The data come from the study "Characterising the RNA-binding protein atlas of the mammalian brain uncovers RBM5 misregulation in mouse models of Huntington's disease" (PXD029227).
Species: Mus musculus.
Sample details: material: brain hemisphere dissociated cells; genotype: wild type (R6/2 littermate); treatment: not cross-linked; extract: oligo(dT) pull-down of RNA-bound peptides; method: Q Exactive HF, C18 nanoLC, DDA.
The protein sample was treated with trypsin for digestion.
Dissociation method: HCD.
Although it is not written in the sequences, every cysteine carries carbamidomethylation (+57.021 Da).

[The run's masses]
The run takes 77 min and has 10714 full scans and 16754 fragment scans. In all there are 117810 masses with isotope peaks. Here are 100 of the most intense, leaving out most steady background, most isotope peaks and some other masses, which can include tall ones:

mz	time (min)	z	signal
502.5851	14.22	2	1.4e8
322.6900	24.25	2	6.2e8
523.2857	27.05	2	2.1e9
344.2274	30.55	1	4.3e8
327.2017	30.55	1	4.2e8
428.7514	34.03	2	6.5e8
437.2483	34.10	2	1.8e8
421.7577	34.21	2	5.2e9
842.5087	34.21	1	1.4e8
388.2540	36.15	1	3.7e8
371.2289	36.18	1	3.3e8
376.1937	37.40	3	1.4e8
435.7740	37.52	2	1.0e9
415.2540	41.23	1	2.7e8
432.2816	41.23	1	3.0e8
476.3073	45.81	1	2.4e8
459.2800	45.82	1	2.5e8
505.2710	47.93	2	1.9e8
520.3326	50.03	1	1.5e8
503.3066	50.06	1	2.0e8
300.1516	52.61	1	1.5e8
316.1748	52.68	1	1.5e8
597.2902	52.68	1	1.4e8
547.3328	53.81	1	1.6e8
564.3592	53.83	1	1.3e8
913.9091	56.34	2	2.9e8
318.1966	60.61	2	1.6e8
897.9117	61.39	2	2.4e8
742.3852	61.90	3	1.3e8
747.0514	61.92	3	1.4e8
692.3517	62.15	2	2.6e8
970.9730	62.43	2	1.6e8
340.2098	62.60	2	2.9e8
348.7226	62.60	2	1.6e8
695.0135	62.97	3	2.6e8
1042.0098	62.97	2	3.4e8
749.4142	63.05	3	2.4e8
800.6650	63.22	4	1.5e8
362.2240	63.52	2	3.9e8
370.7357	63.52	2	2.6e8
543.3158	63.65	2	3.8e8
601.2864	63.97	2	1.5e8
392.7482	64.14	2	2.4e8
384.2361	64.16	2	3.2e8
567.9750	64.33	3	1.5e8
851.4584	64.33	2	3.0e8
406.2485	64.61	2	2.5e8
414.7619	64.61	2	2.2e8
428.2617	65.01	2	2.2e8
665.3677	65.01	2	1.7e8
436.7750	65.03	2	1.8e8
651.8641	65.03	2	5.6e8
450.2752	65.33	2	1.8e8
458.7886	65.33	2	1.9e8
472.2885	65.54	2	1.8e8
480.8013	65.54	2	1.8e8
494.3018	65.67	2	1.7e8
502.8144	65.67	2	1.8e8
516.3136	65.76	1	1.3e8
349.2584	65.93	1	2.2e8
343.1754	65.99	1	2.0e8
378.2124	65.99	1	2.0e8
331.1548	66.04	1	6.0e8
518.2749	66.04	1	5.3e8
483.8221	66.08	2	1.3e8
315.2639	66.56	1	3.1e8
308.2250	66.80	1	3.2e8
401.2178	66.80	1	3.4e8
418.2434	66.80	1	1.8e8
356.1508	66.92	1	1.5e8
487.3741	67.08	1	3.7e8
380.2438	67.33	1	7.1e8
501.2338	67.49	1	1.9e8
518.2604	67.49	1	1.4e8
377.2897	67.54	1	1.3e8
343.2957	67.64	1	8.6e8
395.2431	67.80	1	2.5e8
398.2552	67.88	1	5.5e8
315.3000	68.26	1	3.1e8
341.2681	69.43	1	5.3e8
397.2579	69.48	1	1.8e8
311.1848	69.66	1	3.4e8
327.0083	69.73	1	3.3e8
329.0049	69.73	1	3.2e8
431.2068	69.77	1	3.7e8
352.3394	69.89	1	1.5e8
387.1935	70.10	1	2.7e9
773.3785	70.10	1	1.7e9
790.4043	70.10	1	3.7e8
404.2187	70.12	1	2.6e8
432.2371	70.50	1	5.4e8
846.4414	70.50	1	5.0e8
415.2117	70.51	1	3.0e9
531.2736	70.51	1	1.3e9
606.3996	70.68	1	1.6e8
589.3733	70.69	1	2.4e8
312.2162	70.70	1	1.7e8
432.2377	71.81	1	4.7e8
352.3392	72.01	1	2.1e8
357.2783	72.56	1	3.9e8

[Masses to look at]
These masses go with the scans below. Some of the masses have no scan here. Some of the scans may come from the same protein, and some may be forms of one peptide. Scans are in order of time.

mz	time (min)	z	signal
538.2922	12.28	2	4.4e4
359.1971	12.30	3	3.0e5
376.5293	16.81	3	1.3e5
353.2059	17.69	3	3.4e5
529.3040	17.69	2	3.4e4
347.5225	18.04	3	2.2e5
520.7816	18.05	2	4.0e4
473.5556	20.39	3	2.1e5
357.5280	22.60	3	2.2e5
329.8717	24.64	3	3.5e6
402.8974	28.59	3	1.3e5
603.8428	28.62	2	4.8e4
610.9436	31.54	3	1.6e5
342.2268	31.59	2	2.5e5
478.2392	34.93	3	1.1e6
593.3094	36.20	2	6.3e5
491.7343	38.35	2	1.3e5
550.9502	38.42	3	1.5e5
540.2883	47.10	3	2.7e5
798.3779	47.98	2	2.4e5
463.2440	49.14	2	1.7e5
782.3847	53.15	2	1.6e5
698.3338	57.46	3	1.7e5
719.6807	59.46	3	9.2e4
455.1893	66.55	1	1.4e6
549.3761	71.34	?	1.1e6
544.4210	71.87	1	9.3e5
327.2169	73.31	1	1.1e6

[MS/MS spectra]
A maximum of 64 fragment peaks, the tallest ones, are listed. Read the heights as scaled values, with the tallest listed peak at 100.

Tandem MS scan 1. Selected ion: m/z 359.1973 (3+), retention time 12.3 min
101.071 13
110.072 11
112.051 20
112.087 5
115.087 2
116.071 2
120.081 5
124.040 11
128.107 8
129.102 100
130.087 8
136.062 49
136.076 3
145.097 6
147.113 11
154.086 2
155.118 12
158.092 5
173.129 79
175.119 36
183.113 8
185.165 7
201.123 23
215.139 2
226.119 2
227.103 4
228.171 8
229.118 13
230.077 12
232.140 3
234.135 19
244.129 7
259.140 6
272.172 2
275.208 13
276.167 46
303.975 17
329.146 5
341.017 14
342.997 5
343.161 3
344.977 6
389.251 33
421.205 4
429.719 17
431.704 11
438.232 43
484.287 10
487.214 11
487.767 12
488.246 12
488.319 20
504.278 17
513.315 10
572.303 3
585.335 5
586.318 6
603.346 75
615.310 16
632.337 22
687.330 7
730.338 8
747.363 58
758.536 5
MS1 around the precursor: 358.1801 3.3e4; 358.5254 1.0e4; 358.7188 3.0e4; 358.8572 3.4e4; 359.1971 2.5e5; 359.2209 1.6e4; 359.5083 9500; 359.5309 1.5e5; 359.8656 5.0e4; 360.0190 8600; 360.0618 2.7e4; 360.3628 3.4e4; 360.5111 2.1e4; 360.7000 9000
Best candidate: TVKDQDITR - 99%
Protein: Desmoplakin (Dsp, E9Q557)
Ions assigned: 173.129 (a2), 747.363 (y6), 276.167 (y2), 438.232 (y7++), 175.119 (y1), 389.251 (y3), 201.123 (b2), 632.337 (y5), 504.278 (y4), 429.719 (y7-NH3++), 615.310 (y5-NH3), 229.118 (internal DI), 101.071 (immonium Q), 487.767 (y8++), 487.214 (internal KDQD), 730.338 (y6-NH3), 183.113 (b2-H2O), 228.171 (internal VK), 687.330 (b6), 244.129 (y4-NH3++), 259.140 (y2-NH3), 112.087 (immonium R-NH3), 158.092 (y1-NH3), 572.303 (b5), 215.139 (internal IT)

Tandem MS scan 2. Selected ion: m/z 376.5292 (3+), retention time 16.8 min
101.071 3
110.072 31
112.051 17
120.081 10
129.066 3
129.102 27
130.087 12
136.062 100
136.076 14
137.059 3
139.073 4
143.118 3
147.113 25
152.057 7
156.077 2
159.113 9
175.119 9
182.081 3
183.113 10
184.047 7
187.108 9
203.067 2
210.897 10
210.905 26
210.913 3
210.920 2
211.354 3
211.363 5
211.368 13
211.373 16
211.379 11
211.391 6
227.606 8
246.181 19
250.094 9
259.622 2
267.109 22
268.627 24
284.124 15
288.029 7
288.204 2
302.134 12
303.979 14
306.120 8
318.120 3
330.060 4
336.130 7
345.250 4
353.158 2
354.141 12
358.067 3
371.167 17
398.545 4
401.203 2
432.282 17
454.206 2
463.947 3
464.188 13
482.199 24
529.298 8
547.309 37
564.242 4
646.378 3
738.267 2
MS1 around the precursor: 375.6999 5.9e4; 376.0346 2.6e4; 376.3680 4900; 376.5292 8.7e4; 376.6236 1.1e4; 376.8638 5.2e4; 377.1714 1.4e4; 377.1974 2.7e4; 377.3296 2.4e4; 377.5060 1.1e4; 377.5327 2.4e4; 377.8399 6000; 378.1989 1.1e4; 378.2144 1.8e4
Best candidate: HESQVDSVVK - 99%
Protein: Receptor expression-enhancing protein 5 (Reep5, Q60870)
Ions assigned: 547.309 (y5), 110.072 (immonium H), 129.102 (y1-H2O), 147.113 (y1), 482.199 (b4), 267.109 (b2), 246.181 (y2), 432.282 (y4), 284.124 (internal VDS-H2O), 464.188 (b4-H2O), 130.087 (y1-NH3), 354.141 (b3), 302.134 (internal VDS), 529.298 (y5-H2O), 336.130 (b3-H2O), 564.242 (b5-NH3), 345.250 (y3), 646.378 (y6), 101.071 (immonium Q), 454.206 (a4), 401.203 (internal VDSV)

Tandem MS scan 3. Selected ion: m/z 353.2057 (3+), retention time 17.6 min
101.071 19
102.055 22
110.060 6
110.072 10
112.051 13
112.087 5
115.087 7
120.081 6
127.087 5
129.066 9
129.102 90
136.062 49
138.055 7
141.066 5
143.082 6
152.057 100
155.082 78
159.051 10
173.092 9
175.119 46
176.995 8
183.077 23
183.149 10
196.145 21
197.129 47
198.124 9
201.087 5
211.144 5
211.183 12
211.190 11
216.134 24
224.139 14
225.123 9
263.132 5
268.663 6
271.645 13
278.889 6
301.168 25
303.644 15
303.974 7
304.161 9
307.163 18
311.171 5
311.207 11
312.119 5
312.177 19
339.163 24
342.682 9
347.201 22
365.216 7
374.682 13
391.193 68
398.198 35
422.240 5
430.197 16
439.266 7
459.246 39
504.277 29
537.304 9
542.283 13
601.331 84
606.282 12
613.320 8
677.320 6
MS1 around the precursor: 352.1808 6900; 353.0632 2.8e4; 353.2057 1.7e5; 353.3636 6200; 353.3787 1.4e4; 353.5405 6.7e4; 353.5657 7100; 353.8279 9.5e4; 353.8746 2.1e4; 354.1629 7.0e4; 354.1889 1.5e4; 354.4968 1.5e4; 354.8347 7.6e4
Best candidate: QLSKPLSER - 99%
Protein: Phosphofurin acidic cluster sorting protein 1 (Pacs1, Q8K212)
Ions assigned: 601.331 (y5), 391.193 (y3), 175.119 (y1), 504.277 (y4), 301.168 (y5++), 347.201 (precursor-H2O+++), 102.055 (immonium E), 101.071 (a1), 224.139 (b2-H2O), 304.161 (y2), 225.123 (b2-NH3), 537.304 (b5-NH3), 439.266 (b4-H2O), 365.216 (y6++), 268.663 (b5-H2O++), 112.087 (immonium R-NH3), 311.171 (b3-H2O)

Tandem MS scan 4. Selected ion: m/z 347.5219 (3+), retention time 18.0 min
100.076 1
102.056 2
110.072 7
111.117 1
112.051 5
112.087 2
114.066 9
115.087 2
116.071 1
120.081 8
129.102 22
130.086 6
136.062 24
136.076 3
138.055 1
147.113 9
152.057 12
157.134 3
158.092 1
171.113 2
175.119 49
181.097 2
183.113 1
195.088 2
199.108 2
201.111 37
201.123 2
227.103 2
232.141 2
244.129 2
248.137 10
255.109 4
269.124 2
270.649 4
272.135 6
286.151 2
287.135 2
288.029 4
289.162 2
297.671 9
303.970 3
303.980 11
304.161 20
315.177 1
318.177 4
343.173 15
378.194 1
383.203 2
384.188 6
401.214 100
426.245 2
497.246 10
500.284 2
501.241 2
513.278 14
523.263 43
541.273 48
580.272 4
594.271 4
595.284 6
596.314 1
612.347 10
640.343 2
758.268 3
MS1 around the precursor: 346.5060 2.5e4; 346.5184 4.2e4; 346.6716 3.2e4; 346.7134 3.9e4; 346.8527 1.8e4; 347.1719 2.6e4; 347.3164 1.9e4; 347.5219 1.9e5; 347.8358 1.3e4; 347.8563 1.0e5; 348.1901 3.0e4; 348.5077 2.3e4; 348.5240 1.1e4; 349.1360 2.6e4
Best candidate: DRAPTVPER - 99%
Protein: Microtubule-associated protein 6 (Map6, Q7TSJ2)
Ions assigned: 401.214 (y3), 175.119 (y1), 541.273 (b5), 523.263 (b5-H2O), 201.111 (y3++), 304.161 (y2), 343.173 (b3), 513.278 (a5), 612.347 (a6), 384.188 (y3-NH3), 272.135 (b2), 255.109 (b2-NH3), 112.087 (immonium R-NH3), 199.108 (internal PT), 171.113 (internal PT-CO), 500.284 (y4), 102.056 (immonium E), 227.103 (internal PE), 287.135 (y2-NH3), 383.203 (y3-H2O), 426.245 (internal RAPT), 201.123 (internal TV), 286.151 (y2-H2O), 640.343 (b6), 181.097 (internal PT-H2O), 158.092 (y1-NH3), 315.177 (a3), 183.113 (internal TV-H2O)

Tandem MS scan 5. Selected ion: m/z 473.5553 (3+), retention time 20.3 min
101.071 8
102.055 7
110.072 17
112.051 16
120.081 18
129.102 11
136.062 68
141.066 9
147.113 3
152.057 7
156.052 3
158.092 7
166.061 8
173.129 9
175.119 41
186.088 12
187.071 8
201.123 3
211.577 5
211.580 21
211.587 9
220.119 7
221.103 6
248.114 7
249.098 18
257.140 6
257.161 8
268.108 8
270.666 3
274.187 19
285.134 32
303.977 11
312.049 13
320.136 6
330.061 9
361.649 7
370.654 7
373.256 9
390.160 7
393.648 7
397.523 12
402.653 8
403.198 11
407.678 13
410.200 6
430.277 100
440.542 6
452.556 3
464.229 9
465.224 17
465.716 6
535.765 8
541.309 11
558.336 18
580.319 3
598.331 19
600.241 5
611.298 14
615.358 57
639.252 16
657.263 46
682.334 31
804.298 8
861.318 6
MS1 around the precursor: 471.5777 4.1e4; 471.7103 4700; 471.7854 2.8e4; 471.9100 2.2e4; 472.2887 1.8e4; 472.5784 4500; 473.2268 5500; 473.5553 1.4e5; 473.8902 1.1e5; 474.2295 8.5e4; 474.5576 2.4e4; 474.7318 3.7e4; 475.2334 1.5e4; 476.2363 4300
Best candidate: FHGEEGM(+15.99)GQGVVR - 99%
Protein: E3 ubiquitin-protein ligase HACE1 (Hace1, Q3U0D9)
Ions assigned: 430.277 (y4), 615.358 (y6), 657.263 (b6), 175.119 (y1), 285.134 (b2), 274.187 (y2), 598.331 (y6-NH3), 120.081 (immonium F), 558.336 (y5), 110.072 (immonium H), 639.252 (b6-H2O), 186.088 (internal GQ), 541.309 (y5-NH3), 373.256 (y3), 804.298 (b7), 101.071 (immonium Q), 402.653 (b7++), 257.161 (y2-NH3), 187.071 (internal GE), 393.648 (b7-H2O++), 102.055 (immonium E), 158.092 (y1-NH3), 257.140 (a2), 861.318 (b8), 600.241 (b5)

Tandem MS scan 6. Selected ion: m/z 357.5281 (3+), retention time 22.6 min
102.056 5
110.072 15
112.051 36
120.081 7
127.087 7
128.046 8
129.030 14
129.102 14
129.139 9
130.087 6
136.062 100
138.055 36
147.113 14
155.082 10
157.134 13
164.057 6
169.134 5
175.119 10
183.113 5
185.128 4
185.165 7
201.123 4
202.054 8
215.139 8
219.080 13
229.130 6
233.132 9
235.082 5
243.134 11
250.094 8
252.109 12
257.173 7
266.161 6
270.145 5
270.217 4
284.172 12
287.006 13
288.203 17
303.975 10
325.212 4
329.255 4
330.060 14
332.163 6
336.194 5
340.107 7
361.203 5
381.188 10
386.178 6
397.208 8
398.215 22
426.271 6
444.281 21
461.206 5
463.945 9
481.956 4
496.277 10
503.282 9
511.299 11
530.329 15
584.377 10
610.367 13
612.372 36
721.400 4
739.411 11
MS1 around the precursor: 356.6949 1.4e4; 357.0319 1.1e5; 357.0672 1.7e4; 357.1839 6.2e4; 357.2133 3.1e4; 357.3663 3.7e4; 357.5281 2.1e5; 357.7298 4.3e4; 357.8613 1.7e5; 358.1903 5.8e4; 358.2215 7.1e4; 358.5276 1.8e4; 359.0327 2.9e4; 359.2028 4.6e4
Best candidate: AM(+15.99)IEVINHK - 99%
Protein: Tripeptidyl-peptidase 2 (Tpp2, Q64514)
Ions assigned: 398.215 (y3), 110.072 (immonium H), 129.102 (y1-H2O), 147.113 (y1), 219.080 (b2), 610.367 (y5), 284.172 (y2), 739.411 (y6), 511.299 (y4), 155.082 (b2-CH4SO), 496.277 (b5-CH4SO), 381.188 (y3-NH3), 397.208 (b4-CH4SO), 266.161 (y2-H2O), 130.087 (y1-NH3), 332.163 (b3), 461.206 (b4), 336.194 (precursor-CH4SO+++), 361.203 (y6-H2O++), 102.056 (immonium E), 721.400 (y6-H2O)

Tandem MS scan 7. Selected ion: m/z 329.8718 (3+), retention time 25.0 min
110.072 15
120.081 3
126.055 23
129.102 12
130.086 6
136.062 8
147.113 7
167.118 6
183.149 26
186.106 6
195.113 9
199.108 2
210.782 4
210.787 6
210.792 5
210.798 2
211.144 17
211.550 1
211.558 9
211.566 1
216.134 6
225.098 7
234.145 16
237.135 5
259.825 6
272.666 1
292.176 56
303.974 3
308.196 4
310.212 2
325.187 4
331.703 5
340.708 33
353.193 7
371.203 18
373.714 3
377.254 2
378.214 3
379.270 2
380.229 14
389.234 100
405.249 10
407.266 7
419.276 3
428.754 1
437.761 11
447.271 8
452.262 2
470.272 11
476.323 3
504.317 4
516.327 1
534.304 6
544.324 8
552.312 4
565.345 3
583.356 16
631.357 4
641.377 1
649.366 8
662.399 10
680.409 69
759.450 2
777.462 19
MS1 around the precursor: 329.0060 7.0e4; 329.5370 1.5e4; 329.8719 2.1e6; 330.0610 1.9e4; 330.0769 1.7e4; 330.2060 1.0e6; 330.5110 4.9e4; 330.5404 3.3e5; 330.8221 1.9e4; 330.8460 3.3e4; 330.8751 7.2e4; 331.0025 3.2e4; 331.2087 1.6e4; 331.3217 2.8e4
Best candidate: IPPPLVHSK - 99%
Protein: Creatine kinase U-type, mitochondrial (Ckmt1, P30275)
Ions assigned: 389.234 (y7++), 680.409 (y6), 292.176 (y8+++), 340.708 (y6++), 183.149 (a2), 777.462 (y7), 371.203 (y3), 211.144 (b2), 583.356 (y5), 234.145 (y2), 110.072 (immonium H), 380.229 (y7-H2O++), 129.102 (y1-H2O), 470.272 (y4), 437.761 (y8++), 662.399 (y6-H2O), 405.249 (b4), 195.113 (internal PP), 447.271 (internal PLVH), 544.324 (internal PPLVH), 407.266 (internal PPLV), 225.098 (internal HS), 353.193 (y3-H2O), 147.113 (y1), 167.118 (internal PP-CO), 216.134 (y2-H2O), 259.825 (y7+++), 186.106 (y3++), 534.304 (internal PLVHS), 130.086 (y1-NH3), 331.703 (y6-H2O++), 237.135 (internal VH), 308.196 (b3), 631.357 (internal PPLVHS), 504.317 (internal PPPLV), 565.345 (y5-H2O), 452.262 (y4-H2O), 310.212 (internal PLV), 377.254 (a4), 759.450 (y7-H2O), 641.377 (internal PPPLVH), 428.754 (y8-H2O++)

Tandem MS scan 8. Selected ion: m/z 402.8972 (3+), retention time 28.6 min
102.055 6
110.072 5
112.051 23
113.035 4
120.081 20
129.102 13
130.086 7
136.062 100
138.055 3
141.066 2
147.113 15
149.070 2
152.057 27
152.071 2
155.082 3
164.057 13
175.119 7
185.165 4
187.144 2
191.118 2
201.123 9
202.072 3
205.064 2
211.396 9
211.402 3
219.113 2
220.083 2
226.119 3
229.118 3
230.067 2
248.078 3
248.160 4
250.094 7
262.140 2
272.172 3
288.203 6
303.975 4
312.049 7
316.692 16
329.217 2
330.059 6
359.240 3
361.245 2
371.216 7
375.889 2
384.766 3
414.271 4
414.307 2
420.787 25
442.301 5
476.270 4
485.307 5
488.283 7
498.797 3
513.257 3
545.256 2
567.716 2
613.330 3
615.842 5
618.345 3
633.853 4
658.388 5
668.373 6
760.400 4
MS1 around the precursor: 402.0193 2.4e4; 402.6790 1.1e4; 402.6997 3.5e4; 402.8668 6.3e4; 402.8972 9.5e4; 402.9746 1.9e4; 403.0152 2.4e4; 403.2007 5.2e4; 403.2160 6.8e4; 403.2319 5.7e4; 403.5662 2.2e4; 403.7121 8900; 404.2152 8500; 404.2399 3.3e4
Best candidate: KVTLM(+15.99)EQLTK - 90%
Protein: Glucose 1,6-bisphosphate synthase (Pgm2l1, Q8CAA7)
Ions assigned: 147.113 (y1), 129.102 (y1-H2O), 130.086 (y1-NH3), 102.055 (immonium E), 442.301 (b4), 248.160 (y2), 618.345 (y5), 361.245 (y3), 414.307 (a4), 329.217 (b3)

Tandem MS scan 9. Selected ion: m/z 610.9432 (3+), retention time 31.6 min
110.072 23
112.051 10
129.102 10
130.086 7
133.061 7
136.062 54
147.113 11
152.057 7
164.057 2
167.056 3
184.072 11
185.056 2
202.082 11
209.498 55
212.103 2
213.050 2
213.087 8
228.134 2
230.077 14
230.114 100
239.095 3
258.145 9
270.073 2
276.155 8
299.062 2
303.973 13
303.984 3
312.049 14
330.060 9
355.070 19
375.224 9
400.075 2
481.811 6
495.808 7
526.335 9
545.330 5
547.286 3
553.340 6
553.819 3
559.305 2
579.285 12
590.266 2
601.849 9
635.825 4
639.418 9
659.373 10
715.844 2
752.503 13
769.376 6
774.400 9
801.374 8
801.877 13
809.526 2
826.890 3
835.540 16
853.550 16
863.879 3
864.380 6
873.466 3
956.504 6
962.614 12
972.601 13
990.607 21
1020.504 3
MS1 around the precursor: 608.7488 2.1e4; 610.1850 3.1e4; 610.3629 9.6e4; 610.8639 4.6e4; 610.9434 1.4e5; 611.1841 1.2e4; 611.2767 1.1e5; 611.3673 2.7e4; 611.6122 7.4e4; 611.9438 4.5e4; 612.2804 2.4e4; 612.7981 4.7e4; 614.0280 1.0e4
Best candidate: NDGNCIHM(+15.99)VDNGIVEK - 99%
Protein: Rap1 GTPase-GDP dissociation stimulator 1 (Rap1gds1, E9Q912)
Ions assigned: 110.072 (immonium H), 230.077 (b2), 801.877 (y14++ iso1), 579.285 (y10++), 147.113 (y1), 202.082 (a2), 129.102 (y1-H2O), 659.373 (y6), 258.145 (y2-H2O), 774.400 (y7), 375.224 (y3), 801.374 (y14++), 276.155 (y2), 130.086 (y1-NH3), 956.504 (y9-CH4SO), 769.376 (y14-CH4SO++), 545.330 (y5), 635.825 (y11++), 1020.504 (y9), 547.286 (y10-CH4SO++), 873.466 (y8), 213.050 (b2-NH3), 270.073 (b3-NH3), 715.844 (y12++)

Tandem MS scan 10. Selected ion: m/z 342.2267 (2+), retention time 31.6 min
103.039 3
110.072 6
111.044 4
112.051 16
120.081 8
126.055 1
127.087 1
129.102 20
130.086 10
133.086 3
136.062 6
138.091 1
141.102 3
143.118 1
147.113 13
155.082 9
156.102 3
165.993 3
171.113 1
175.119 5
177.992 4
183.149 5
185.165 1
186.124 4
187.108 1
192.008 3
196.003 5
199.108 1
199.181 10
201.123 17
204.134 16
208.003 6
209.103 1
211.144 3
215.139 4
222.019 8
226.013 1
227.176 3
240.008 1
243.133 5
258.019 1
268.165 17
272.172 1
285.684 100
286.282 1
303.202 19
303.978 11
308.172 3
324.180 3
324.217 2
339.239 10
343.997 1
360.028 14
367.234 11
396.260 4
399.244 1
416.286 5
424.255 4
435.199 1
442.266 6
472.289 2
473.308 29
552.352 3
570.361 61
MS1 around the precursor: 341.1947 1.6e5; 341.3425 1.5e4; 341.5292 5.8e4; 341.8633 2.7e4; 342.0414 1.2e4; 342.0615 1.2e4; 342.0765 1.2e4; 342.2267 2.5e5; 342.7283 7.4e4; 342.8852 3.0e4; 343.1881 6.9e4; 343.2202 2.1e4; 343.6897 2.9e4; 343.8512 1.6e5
Best candidate: IPGLVGK - 99%
Protein: Cytochrome P450 (Cyp2d22, Q9JKY7)
Ions assigned: 285.684 (y6++), 570.361 (y6), 473.308 (y5), 129.102 (y1-H2O), 303.202 (y3), 268.165 (b3), 204.134 (y2), 147.113 (y1), 367.234 (internal PGLV), 130.086 (y1-NH3), 155.082 (internal PG), 416.286 (y4), 183.149 (a2), 424.255 (internal PGLVG), 186.124 (y2-H2O), 211.144 (b2), 143.118 (internal GL-CO), 187.108 (y2-NH3), 127.087 (internal PG-CO), 171.113 (internal GL)

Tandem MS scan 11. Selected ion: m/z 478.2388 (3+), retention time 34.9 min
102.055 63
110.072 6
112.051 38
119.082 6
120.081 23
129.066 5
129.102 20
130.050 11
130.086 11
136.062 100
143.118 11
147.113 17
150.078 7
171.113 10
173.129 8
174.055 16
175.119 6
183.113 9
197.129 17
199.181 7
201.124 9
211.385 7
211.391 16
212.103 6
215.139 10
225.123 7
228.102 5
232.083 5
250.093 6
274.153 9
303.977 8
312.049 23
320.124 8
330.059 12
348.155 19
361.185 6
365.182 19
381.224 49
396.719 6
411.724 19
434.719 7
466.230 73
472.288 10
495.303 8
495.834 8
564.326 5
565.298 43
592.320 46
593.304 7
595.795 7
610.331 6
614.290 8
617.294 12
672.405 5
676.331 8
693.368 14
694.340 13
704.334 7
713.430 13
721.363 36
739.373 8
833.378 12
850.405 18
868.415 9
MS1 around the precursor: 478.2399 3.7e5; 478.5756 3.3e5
Best candidate: ELRPNEEVTW(+31.99)K - 90%
Protein: NADH dehydrogenase [ubiquinone] 1 beta subcomplex subunit 1 (Ndufb1, P0DN34)
Ions assigned: 466.230 (y3), 102.055 (a1), 381.224 (b3-H2O), 592.320 (b5-H2O), 565.298 (y4), 721.363 (b6-H2O), 129.102 (y1-H2O), 365.182 (y2), 348.155 (y2-NH3), 850.405 (b7-H2O), 147.113 (y1), 694.340 (y5), 130.086 (y1-NH3), 215.139 (a2), 183.113 (internal VT-H2O), 201.124 (internal VT), 868.415 (b7), 676.331 (y5-H2O), 173.129 (internal VT-CO), 739.373 (b6), 320.124 (internal TW(+31.99)), 225.123 (b2-H2O), 595.795 (y9++), 593.304 (b5-NH3), 212.103 (internal PN), 361.185 (b6-H2O++), 610.331 (b5)

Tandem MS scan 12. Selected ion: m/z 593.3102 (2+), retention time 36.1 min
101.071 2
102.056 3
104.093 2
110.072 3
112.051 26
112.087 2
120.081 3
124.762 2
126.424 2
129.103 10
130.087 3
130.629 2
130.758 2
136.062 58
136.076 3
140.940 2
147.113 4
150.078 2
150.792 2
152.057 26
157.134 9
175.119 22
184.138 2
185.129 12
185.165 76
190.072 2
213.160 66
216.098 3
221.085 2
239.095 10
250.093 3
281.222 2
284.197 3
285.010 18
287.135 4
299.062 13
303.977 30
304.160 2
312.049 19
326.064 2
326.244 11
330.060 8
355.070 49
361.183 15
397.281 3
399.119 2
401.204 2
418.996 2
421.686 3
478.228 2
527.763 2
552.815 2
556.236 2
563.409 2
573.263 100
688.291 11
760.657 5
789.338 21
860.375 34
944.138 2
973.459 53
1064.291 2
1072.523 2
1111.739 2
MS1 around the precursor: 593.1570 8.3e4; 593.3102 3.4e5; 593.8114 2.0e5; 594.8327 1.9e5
Best candidate: IVLATDPDADR - 99%
Protein: Glucose 1,6-bisphosphate synthase (Pgm2l1, Q8CAA7)
Ions assigned: 573.263 (y5), 185.165 (a2), 213.160 (b2), 973.459 (y9), 860.375 (y8), 175.119 (y1), 789.338 (y7), 361.183 (y3), 185.129 (internal LA), 326.244 (b3), 688.291 (y6), 157.134 (internal LA-CO), 287.135 (y5++), 421.686 (y8-H2O++), 284.197 (internal VLA), 397.281 (b4), 401.204 (internal LATD), 556.236 (y5-NH3), 478.228 (y9-H2O++), 527.763 (y10-H2O++), 112.087 (immonium R-NH3), 1072.523 (y10)

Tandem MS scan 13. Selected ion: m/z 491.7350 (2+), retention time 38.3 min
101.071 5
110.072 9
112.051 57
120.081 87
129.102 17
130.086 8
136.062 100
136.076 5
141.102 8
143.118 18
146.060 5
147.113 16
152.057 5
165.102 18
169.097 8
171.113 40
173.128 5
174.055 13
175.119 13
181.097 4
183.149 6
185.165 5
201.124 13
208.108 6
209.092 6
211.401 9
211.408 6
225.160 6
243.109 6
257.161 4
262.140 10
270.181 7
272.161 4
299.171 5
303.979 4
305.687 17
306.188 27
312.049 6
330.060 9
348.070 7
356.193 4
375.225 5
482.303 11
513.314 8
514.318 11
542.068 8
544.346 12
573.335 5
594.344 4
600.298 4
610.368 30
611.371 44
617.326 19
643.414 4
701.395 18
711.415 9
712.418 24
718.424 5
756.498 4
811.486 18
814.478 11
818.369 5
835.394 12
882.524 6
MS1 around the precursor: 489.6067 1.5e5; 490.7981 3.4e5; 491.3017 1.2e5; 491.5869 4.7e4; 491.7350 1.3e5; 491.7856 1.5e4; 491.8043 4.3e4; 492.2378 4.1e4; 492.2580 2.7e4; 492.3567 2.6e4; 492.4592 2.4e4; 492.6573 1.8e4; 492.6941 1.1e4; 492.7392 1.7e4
Best candidate: FW(+31.99)NQLDK - 75%
Protein: Microtubule-associated protein 6 (Map6, Q7TSJ2), if the peptide is right
Ions assigned: 120.081 (immonium F), 617.326 (y5), 129.102 (y1-H2O), 147.113 (y1), 835.394 (y6), 262.140 (y2), 130.086 (y1-NH3), 375.225 (y3), 101.071 (immonium Q), 818.369 (y6-NH3), 600.298 (y5-NH3)

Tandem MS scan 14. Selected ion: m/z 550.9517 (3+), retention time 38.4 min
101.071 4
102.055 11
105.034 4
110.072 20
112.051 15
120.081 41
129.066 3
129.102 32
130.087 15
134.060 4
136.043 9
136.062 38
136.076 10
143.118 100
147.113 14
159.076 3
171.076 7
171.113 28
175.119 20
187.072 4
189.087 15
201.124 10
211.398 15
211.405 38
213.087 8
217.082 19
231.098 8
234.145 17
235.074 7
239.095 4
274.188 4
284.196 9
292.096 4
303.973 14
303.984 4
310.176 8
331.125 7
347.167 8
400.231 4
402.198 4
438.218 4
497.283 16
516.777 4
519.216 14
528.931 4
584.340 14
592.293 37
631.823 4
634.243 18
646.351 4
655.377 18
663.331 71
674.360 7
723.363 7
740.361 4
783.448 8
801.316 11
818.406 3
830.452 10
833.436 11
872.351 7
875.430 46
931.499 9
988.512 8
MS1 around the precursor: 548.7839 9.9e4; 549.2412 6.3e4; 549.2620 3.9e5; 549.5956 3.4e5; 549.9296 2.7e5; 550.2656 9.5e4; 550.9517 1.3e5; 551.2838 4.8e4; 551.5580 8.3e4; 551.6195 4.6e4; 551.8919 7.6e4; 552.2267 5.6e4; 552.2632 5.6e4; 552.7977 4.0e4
Best candidate: KADIGVAM(+31.99)GIAGSDVSK - 90%
Protein: Sodium/potassium-transporting ATPase subunit alpha-3 (Atp1a3, Q6PIC6)
Ions assigned: 663.331 (y7), 875.430 (b9), 592.293 (y6), 129.102 (y1-H2O), 655.377 (b7), 234.145 (y2), 130.087 (y1-NH3), 584.340 (b6), 147.113 (y1), 833.436 (y9), 988.512 (b10), 331.125 (internal AGSD), 438.218 (b9++), 292.096 (internal AM(+31.99)G), 818.406 (b8)

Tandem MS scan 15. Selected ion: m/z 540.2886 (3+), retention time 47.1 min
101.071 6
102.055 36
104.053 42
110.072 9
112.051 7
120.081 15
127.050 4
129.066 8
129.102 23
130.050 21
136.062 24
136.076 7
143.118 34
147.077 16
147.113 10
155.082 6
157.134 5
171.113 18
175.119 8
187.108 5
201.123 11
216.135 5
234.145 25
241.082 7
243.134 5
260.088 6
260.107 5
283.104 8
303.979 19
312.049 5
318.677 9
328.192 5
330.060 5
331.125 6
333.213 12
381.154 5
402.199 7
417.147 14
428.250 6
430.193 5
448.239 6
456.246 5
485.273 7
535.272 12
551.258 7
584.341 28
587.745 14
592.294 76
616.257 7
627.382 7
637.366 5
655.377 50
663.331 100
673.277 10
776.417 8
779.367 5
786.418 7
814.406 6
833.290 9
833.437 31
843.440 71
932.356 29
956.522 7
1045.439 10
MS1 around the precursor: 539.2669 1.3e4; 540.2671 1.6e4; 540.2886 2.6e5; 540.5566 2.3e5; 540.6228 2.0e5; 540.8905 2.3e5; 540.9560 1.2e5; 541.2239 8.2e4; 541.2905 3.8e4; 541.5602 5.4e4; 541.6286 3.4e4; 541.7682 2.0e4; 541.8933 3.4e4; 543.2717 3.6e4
Against scan 14, the neutral mass is about 31.99 Da lighter. The peaks in common include that scan's b6, b7, y1, y2, y6, y7 and y9. Moved by the same mass: that scan's b8 to 786.418, b9 to 843.440, b10 to 956.522.
Best candidate: KADIGVAMGIAGSDVSK - 99%
Protein: Sodium/potassium-transporting ATPase subunit alpha-3 (Atp1a3, Q6PIC6)
Ions assigned: 663.331 (y7), 592.294 (y6), 843.440 (b9), 655.377 (b7), 104.053 (immonium M), 143.118 (internal IG-CO), 833.437 (y9), 584.341 (b6), 234.145 (y2), 129.102 (y1-H2O), 171.113 (internal IG), 535.272 (y5), 333.213 (y3), 147.113 (y1), 776.417 (y8), 129.066 (internal AG), 485.273 (b5), 956.522 (b10), 627.382 (a7), 786.418 (b8), 331.125 (internal AGSD), 428.250 (b4), 448.239 (y4), 260.088 (internal GSD), 101.071 (internal AG-CO), 637.366 (b7-H2O), 216.135 (y2-H2O), 187.108 (internal VS), 328.192 (b7++), 260.107 (internal AMG)

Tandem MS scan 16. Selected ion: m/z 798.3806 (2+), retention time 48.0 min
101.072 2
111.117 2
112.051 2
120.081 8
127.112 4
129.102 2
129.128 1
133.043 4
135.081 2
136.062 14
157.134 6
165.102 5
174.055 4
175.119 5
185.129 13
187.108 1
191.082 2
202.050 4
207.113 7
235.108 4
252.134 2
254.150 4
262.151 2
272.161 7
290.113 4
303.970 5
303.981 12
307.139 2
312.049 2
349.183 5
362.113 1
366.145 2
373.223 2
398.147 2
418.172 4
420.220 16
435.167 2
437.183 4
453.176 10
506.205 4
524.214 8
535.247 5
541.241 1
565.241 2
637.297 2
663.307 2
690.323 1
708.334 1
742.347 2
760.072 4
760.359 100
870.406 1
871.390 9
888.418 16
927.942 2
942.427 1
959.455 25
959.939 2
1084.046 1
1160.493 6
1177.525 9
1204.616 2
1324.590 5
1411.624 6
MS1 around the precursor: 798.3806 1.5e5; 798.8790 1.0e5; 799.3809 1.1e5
Best candidate: LASFW(+31.99)AQPQDASSR - 90%
Protein: Acylglycerol kinase, mitochondrial (Agk, Q9ESW4)
Ions assigned: 760.359 (y7), 959.455 (y9), 420.220 (y4), 888.418 (y8), 185.129 (b2), 453.176 (internal SFW(+31.99)), 871.390 (y8-NH3), 1177.525 (y10), 524.214 (internal ASFW(+31.99)), 120.081 (immonium F), 207.113 (internal SF-CO), 272.161 (b3), 1160.493 (y10-NH3), 157.134 (a2), 1411.624 (y12), 535.247 (y5), 1324.590 (y11), 175.119 (y1), 349.183 (y3), 437.183 (internal FW(+31.99)A), 290.113 (internal W(+31.99)A), 254.150 (b3-H2O), 235.108 (internal SF), 418.172 (internal W(+31.99)AQ), 366.145 (internal FW(+31.99)), 663.307 (y6), 262.151 (y2), 637.297 (b5), 101.072 (immonium Q), 742.347 (y7-H2O), 435.167 (internal SFW(+31.99)-H2O), 565.241 (internal FW(+31.99)AQ), 870.406 (y8-H2O), 942.427 (y9-NH3), 708.334 (b6), 690.323 (b6-H2O)

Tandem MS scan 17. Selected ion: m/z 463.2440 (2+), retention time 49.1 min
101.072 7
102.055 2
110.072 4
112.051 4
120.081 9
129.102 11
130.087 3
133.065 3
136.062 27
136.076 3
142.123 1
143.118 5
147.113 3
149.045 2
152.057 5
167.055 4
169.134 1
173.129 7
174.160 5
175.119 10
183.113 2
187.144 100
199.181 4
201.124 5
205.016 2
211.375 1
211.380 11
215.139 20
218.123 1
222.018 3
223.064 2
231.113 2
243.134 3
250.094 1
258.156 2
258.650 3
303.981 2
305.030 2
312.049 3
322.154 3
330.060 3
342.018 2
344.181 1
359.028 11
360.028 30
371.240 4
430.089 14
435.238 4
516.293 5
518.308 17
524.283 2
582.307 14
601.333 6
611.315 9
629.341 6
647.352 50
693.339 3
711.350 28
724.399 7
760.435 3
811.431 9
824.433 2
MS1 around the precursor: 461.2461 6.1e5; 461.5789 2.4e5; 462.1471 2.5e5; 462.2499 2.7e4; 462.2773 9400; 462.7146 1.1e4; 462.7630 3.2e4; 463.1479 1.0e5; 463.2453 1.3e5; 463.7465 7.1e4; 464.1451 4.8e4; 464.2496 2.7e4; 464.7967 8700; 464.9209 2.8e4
Best candidate: TLEFLM(+15.99)R - 99%
Protein: Rho GTPase-activating protein 32 (Arhgap32, Q811P8) (or a close relative)
Ions assigned: 187.144 (a2), 647.352 (y5-CH4SO), 711.350 (y5), 215.139 (b2), 518.308 (y4-CH4SO), 582.307 (y4), 175.119 (y1), 120.081 (immonium F), 371.240 (y3-CH4SO), 435.238 (y3), 322.154 (y2), 693.339 (y5-H2O), 760.435 (y6-CH4SO), 102.055 (immonium E), 258.156 (y2-CH4SO), 824.433 (y6), 344.181 (b3)

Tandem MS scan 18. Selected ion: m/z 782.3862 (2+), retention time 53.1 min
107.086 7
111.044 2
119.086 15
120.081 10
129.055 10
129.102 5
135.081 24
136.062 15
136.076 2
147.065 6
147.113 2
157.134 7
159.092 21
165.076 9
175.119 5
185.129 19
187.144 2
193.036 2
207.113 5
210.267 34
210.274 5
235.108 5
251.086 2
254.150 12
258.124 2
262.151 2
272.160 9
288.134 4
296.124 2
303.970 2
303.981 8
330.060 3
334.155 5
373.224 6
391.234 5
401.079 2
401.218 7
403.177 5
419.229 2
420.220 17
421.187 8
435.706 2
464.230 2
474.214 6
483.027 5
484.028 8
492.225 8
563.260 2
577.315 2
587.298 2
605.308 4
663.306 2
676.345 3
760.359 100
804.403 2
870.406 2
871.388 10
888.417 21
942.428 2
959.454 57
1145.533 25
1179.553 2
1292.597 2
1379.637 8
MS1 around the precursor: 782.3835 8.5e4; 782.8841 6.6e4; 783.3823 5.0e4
Against scan 16, the neutral mass is about 31.99 Da lighter. Recurring here: scan 16's b3, y1, y2, y4, y6, y7, y8 and y9. Shifted by that mass: scan 16's b5 to 605.308, b6 to 676.345, y10 to 1145.533, y11 to 1292.597, y12 to 1379.637.
Best candidate: LASFWAQPQDASSR - 99%
Protein: Acylglycerol kinase, mitochondrial (Agk, Q9ESW4)
Ions assigned: 760.359 (y7), 959.454 (y9), 1145.533 (y10), 159.092 (immonium W), 888.417 (y8), 185.129 (b2), 420.220 (y4), 254.150 (b3-H2O), 120.081 (immonium F), 871.388 (y8-NH3), 272.160 (b3), 421.187 (internal SFW), 1379.637 (y12), 492.225 (internal ASFW), 157.134 (a2), 401.218 (b4-H2O), 403.177 (internal SFW-H2O), 175.119 (y1), 207.113 (internal SF-CO), 391.234 (a4), 235.108 (internal SF), 334.155 (internal FW), 605.308 (b5), 676.345 (b6), 942.428 (y9-NH3), 577.315 (a5), 262.151 (y2), 870.406 (y8-H2O), 804.403 (b7), 1292.597 (y11), 419.229 (b4), 258.124 (internal WA), 663.306 (y6), 587.298 (b5-H2O), 435.706 (y8-H2O++)

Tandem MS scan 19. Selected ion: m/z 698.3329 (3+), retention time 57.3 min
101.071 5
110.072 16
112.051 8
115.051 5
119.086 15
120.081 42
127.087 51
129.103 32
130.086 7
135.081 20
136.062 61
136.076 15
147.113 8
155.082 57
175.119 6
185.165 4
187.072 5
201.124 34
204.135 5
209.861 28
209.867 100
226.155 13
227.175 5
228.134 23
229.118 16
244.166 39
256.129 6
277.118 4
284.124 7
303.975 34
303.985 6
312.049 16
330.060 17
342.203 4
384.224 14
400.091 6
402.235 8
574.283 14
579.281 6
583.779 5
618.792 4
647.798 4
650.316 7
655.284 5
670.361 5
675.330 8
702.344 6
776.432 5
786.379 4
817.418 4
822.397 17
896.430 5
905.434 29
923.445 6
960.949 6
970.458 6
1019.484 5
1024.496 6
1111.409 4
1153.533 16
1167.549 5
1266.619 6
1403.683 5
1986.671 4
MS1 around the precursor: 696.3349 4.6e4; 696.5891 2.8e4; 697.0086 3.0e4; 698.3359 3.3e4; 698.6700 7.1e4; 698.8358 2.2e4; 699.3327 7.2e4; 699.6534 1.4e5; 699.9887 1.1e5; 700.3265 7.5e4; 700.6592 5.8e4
Best candidate: GPEGFTTHLETTFTGDGTPK - 99%
Protein: Nitric oxide synthase 1 (Nos1, Q9Z0J4)
Ions assigned: 155.082 (b2), 127.087 (a2), 120.081 (immonium F), 244.166 (y2), 129.103 (y1-H2O), 905.434 (y17++), 822.397 (y8), 110.072 (immonium H), 1153.533 (y11), 574.283 (y6), 384.224 (y4-H2O), 226.155 (y2-H2O), 402.235 (y4), 147.113 (y1), 675.330 (y7), 284.124 (b3), 130.086 (y1-NH3), 1024.496 (y10), 923.445 (y9), 1266.619 (y12), 960.949 (y18-H2O++), 702.344 (y13++), 256.129 (a3), 187.072 (internal EG), 896.430 (y17-H2O++), 1403.683 (y13)

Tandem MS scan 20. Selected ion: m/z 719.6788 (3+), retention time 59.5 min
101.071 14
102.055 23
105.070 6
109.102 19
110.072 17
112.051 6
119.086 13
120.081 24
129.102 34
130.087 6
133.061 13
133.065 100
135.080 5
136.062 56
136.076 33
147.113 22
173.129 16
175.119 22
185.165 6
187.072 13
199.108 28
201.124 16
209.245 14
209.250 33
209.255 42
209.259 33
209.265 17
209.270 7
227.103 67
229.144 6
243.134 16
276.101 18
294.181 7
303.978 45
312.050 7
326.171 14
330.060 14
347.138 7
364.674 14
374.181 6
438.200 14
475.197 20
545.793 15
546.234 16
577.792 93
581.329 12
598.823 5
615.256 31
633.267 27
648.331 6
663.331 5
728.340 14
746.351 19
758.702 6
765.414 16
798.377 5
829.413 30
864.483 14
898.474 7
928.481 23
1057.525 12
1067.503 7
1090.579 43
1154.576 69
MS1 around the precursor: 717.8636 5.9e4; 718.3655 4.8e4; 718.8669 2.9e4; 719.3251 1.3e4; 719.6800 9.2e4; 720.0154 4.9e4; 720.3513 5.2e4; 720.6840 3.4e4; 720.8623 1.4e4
Best candidate: M(+15.99)QAQASIEGAPEVTM(+15.99)SSLFK - 99%
Protein: Mitochondrial adenyl nucleotide antiporter SLC25A25 (Slc25a25, A2ASZ8)
Ions assigned: 577.792 (y10++), 1154.576 (y10), 1090.579 (y10-CH4SO), 129.102 (y1-H2O), 615.256 (b6-H2O), 829.413 (y7), 633.267 (b6), 120.081 (immonium F), 928.481 (y8), 102.055 (immonium E), 147.113 (y1), 475.197 (b4), 746.351 (b7), 276.101 (b2), 546.234 (b5), 765.414 (y7-CH4SO), 545.793 (y10-CH4SO++), 728.340 (b7-H2O), 326.171 (internal PEV), 101.071 (immonium Q), 864.483 (y8-CH4SO), 581.329 (y5), 1057.525 (y9), 347.138 (b3), 294.181 (y2), 130.087 (y1-NH3)

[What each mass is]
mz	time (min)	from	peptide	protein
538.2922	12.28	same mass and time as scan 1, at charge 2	TVKDQDITR	Dsp
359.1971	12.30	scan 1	TVKDQDITR	Dsp
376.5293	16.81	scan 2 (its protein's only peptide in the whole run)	HESQVDSVVK	Reep5 (rests on one peptide)
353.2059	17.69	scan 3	QLSKPLSER	Pacs1
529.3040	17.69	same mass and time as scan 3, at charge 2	QLSKPLSER	Pacs1
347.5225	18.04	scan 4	DRAPTVPER	Map6
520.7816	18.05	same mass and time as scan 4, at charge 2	DRAPTVPER	Map6
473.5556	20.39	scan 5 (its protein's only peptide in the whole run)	FHGEEGM(+15.99)GQGVVR	Hace1 (rests on one peptide)
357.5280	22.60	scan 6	AM(+15.99)IEVINHK	Tpp2
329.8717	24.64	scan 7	IPPPLVHSK	Ckmt1
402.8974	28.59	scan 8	KVTLM(+15.99)EQLTK	Pgm2l1
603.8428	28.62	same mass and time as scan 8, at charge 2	KVTLM(+15.99)EQLTK	Pgm2l1
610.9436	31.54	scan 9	NDGNCIHM(+15.99)VDNGIVEK	Rap1gds1
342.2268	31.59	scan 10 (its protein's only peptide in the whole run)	IPGLVGK	Cyp2d22 (rests on one peptide)
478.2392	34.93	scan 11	ELRPNEEVTW(+31.99)K	Ndufb1
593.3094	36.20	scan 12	IVLATDPDADR	Pgm2l1
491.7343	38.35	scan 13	FW(+31.99)NQLDK (uncertain)	Map6, if the peptide is right
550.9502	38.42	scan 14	KADIGVAM(+31.99)GIAGSDVSK	Atp1a3
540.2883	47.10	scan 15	KADIGVAMGIAGSDVSK	Atp1a3
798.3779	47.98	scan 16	LASFW(+31.99)AQPQDASSR	Agk
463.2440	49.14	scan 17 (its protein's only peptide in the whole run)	TLEFLM(+15.99)R	Arhgap32 (or a close relative) (rests on one peptide)
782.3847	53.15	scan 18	LASFWAQPQDASSR	Agk
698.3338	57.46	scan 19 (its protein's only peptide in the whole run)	GPEGFTTHLETTFTGDGTPK	Nos1 (rests on one peptide)
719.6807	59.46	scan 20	M(+15.99)QAQASIEGAPEVTM(+15.99)SSLFK	Slc25a25
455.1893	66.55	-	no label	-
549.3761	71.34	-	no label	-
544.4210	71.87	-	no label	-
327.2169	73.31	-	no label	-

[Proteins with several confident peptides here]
- Scans 8 and 12: 2 peptides of Glucose 1,6-bisphosphate synthase (Pgm2l1, Q8CAA7). These scans cover residues 327-337 and 467-476 of its 621 residues.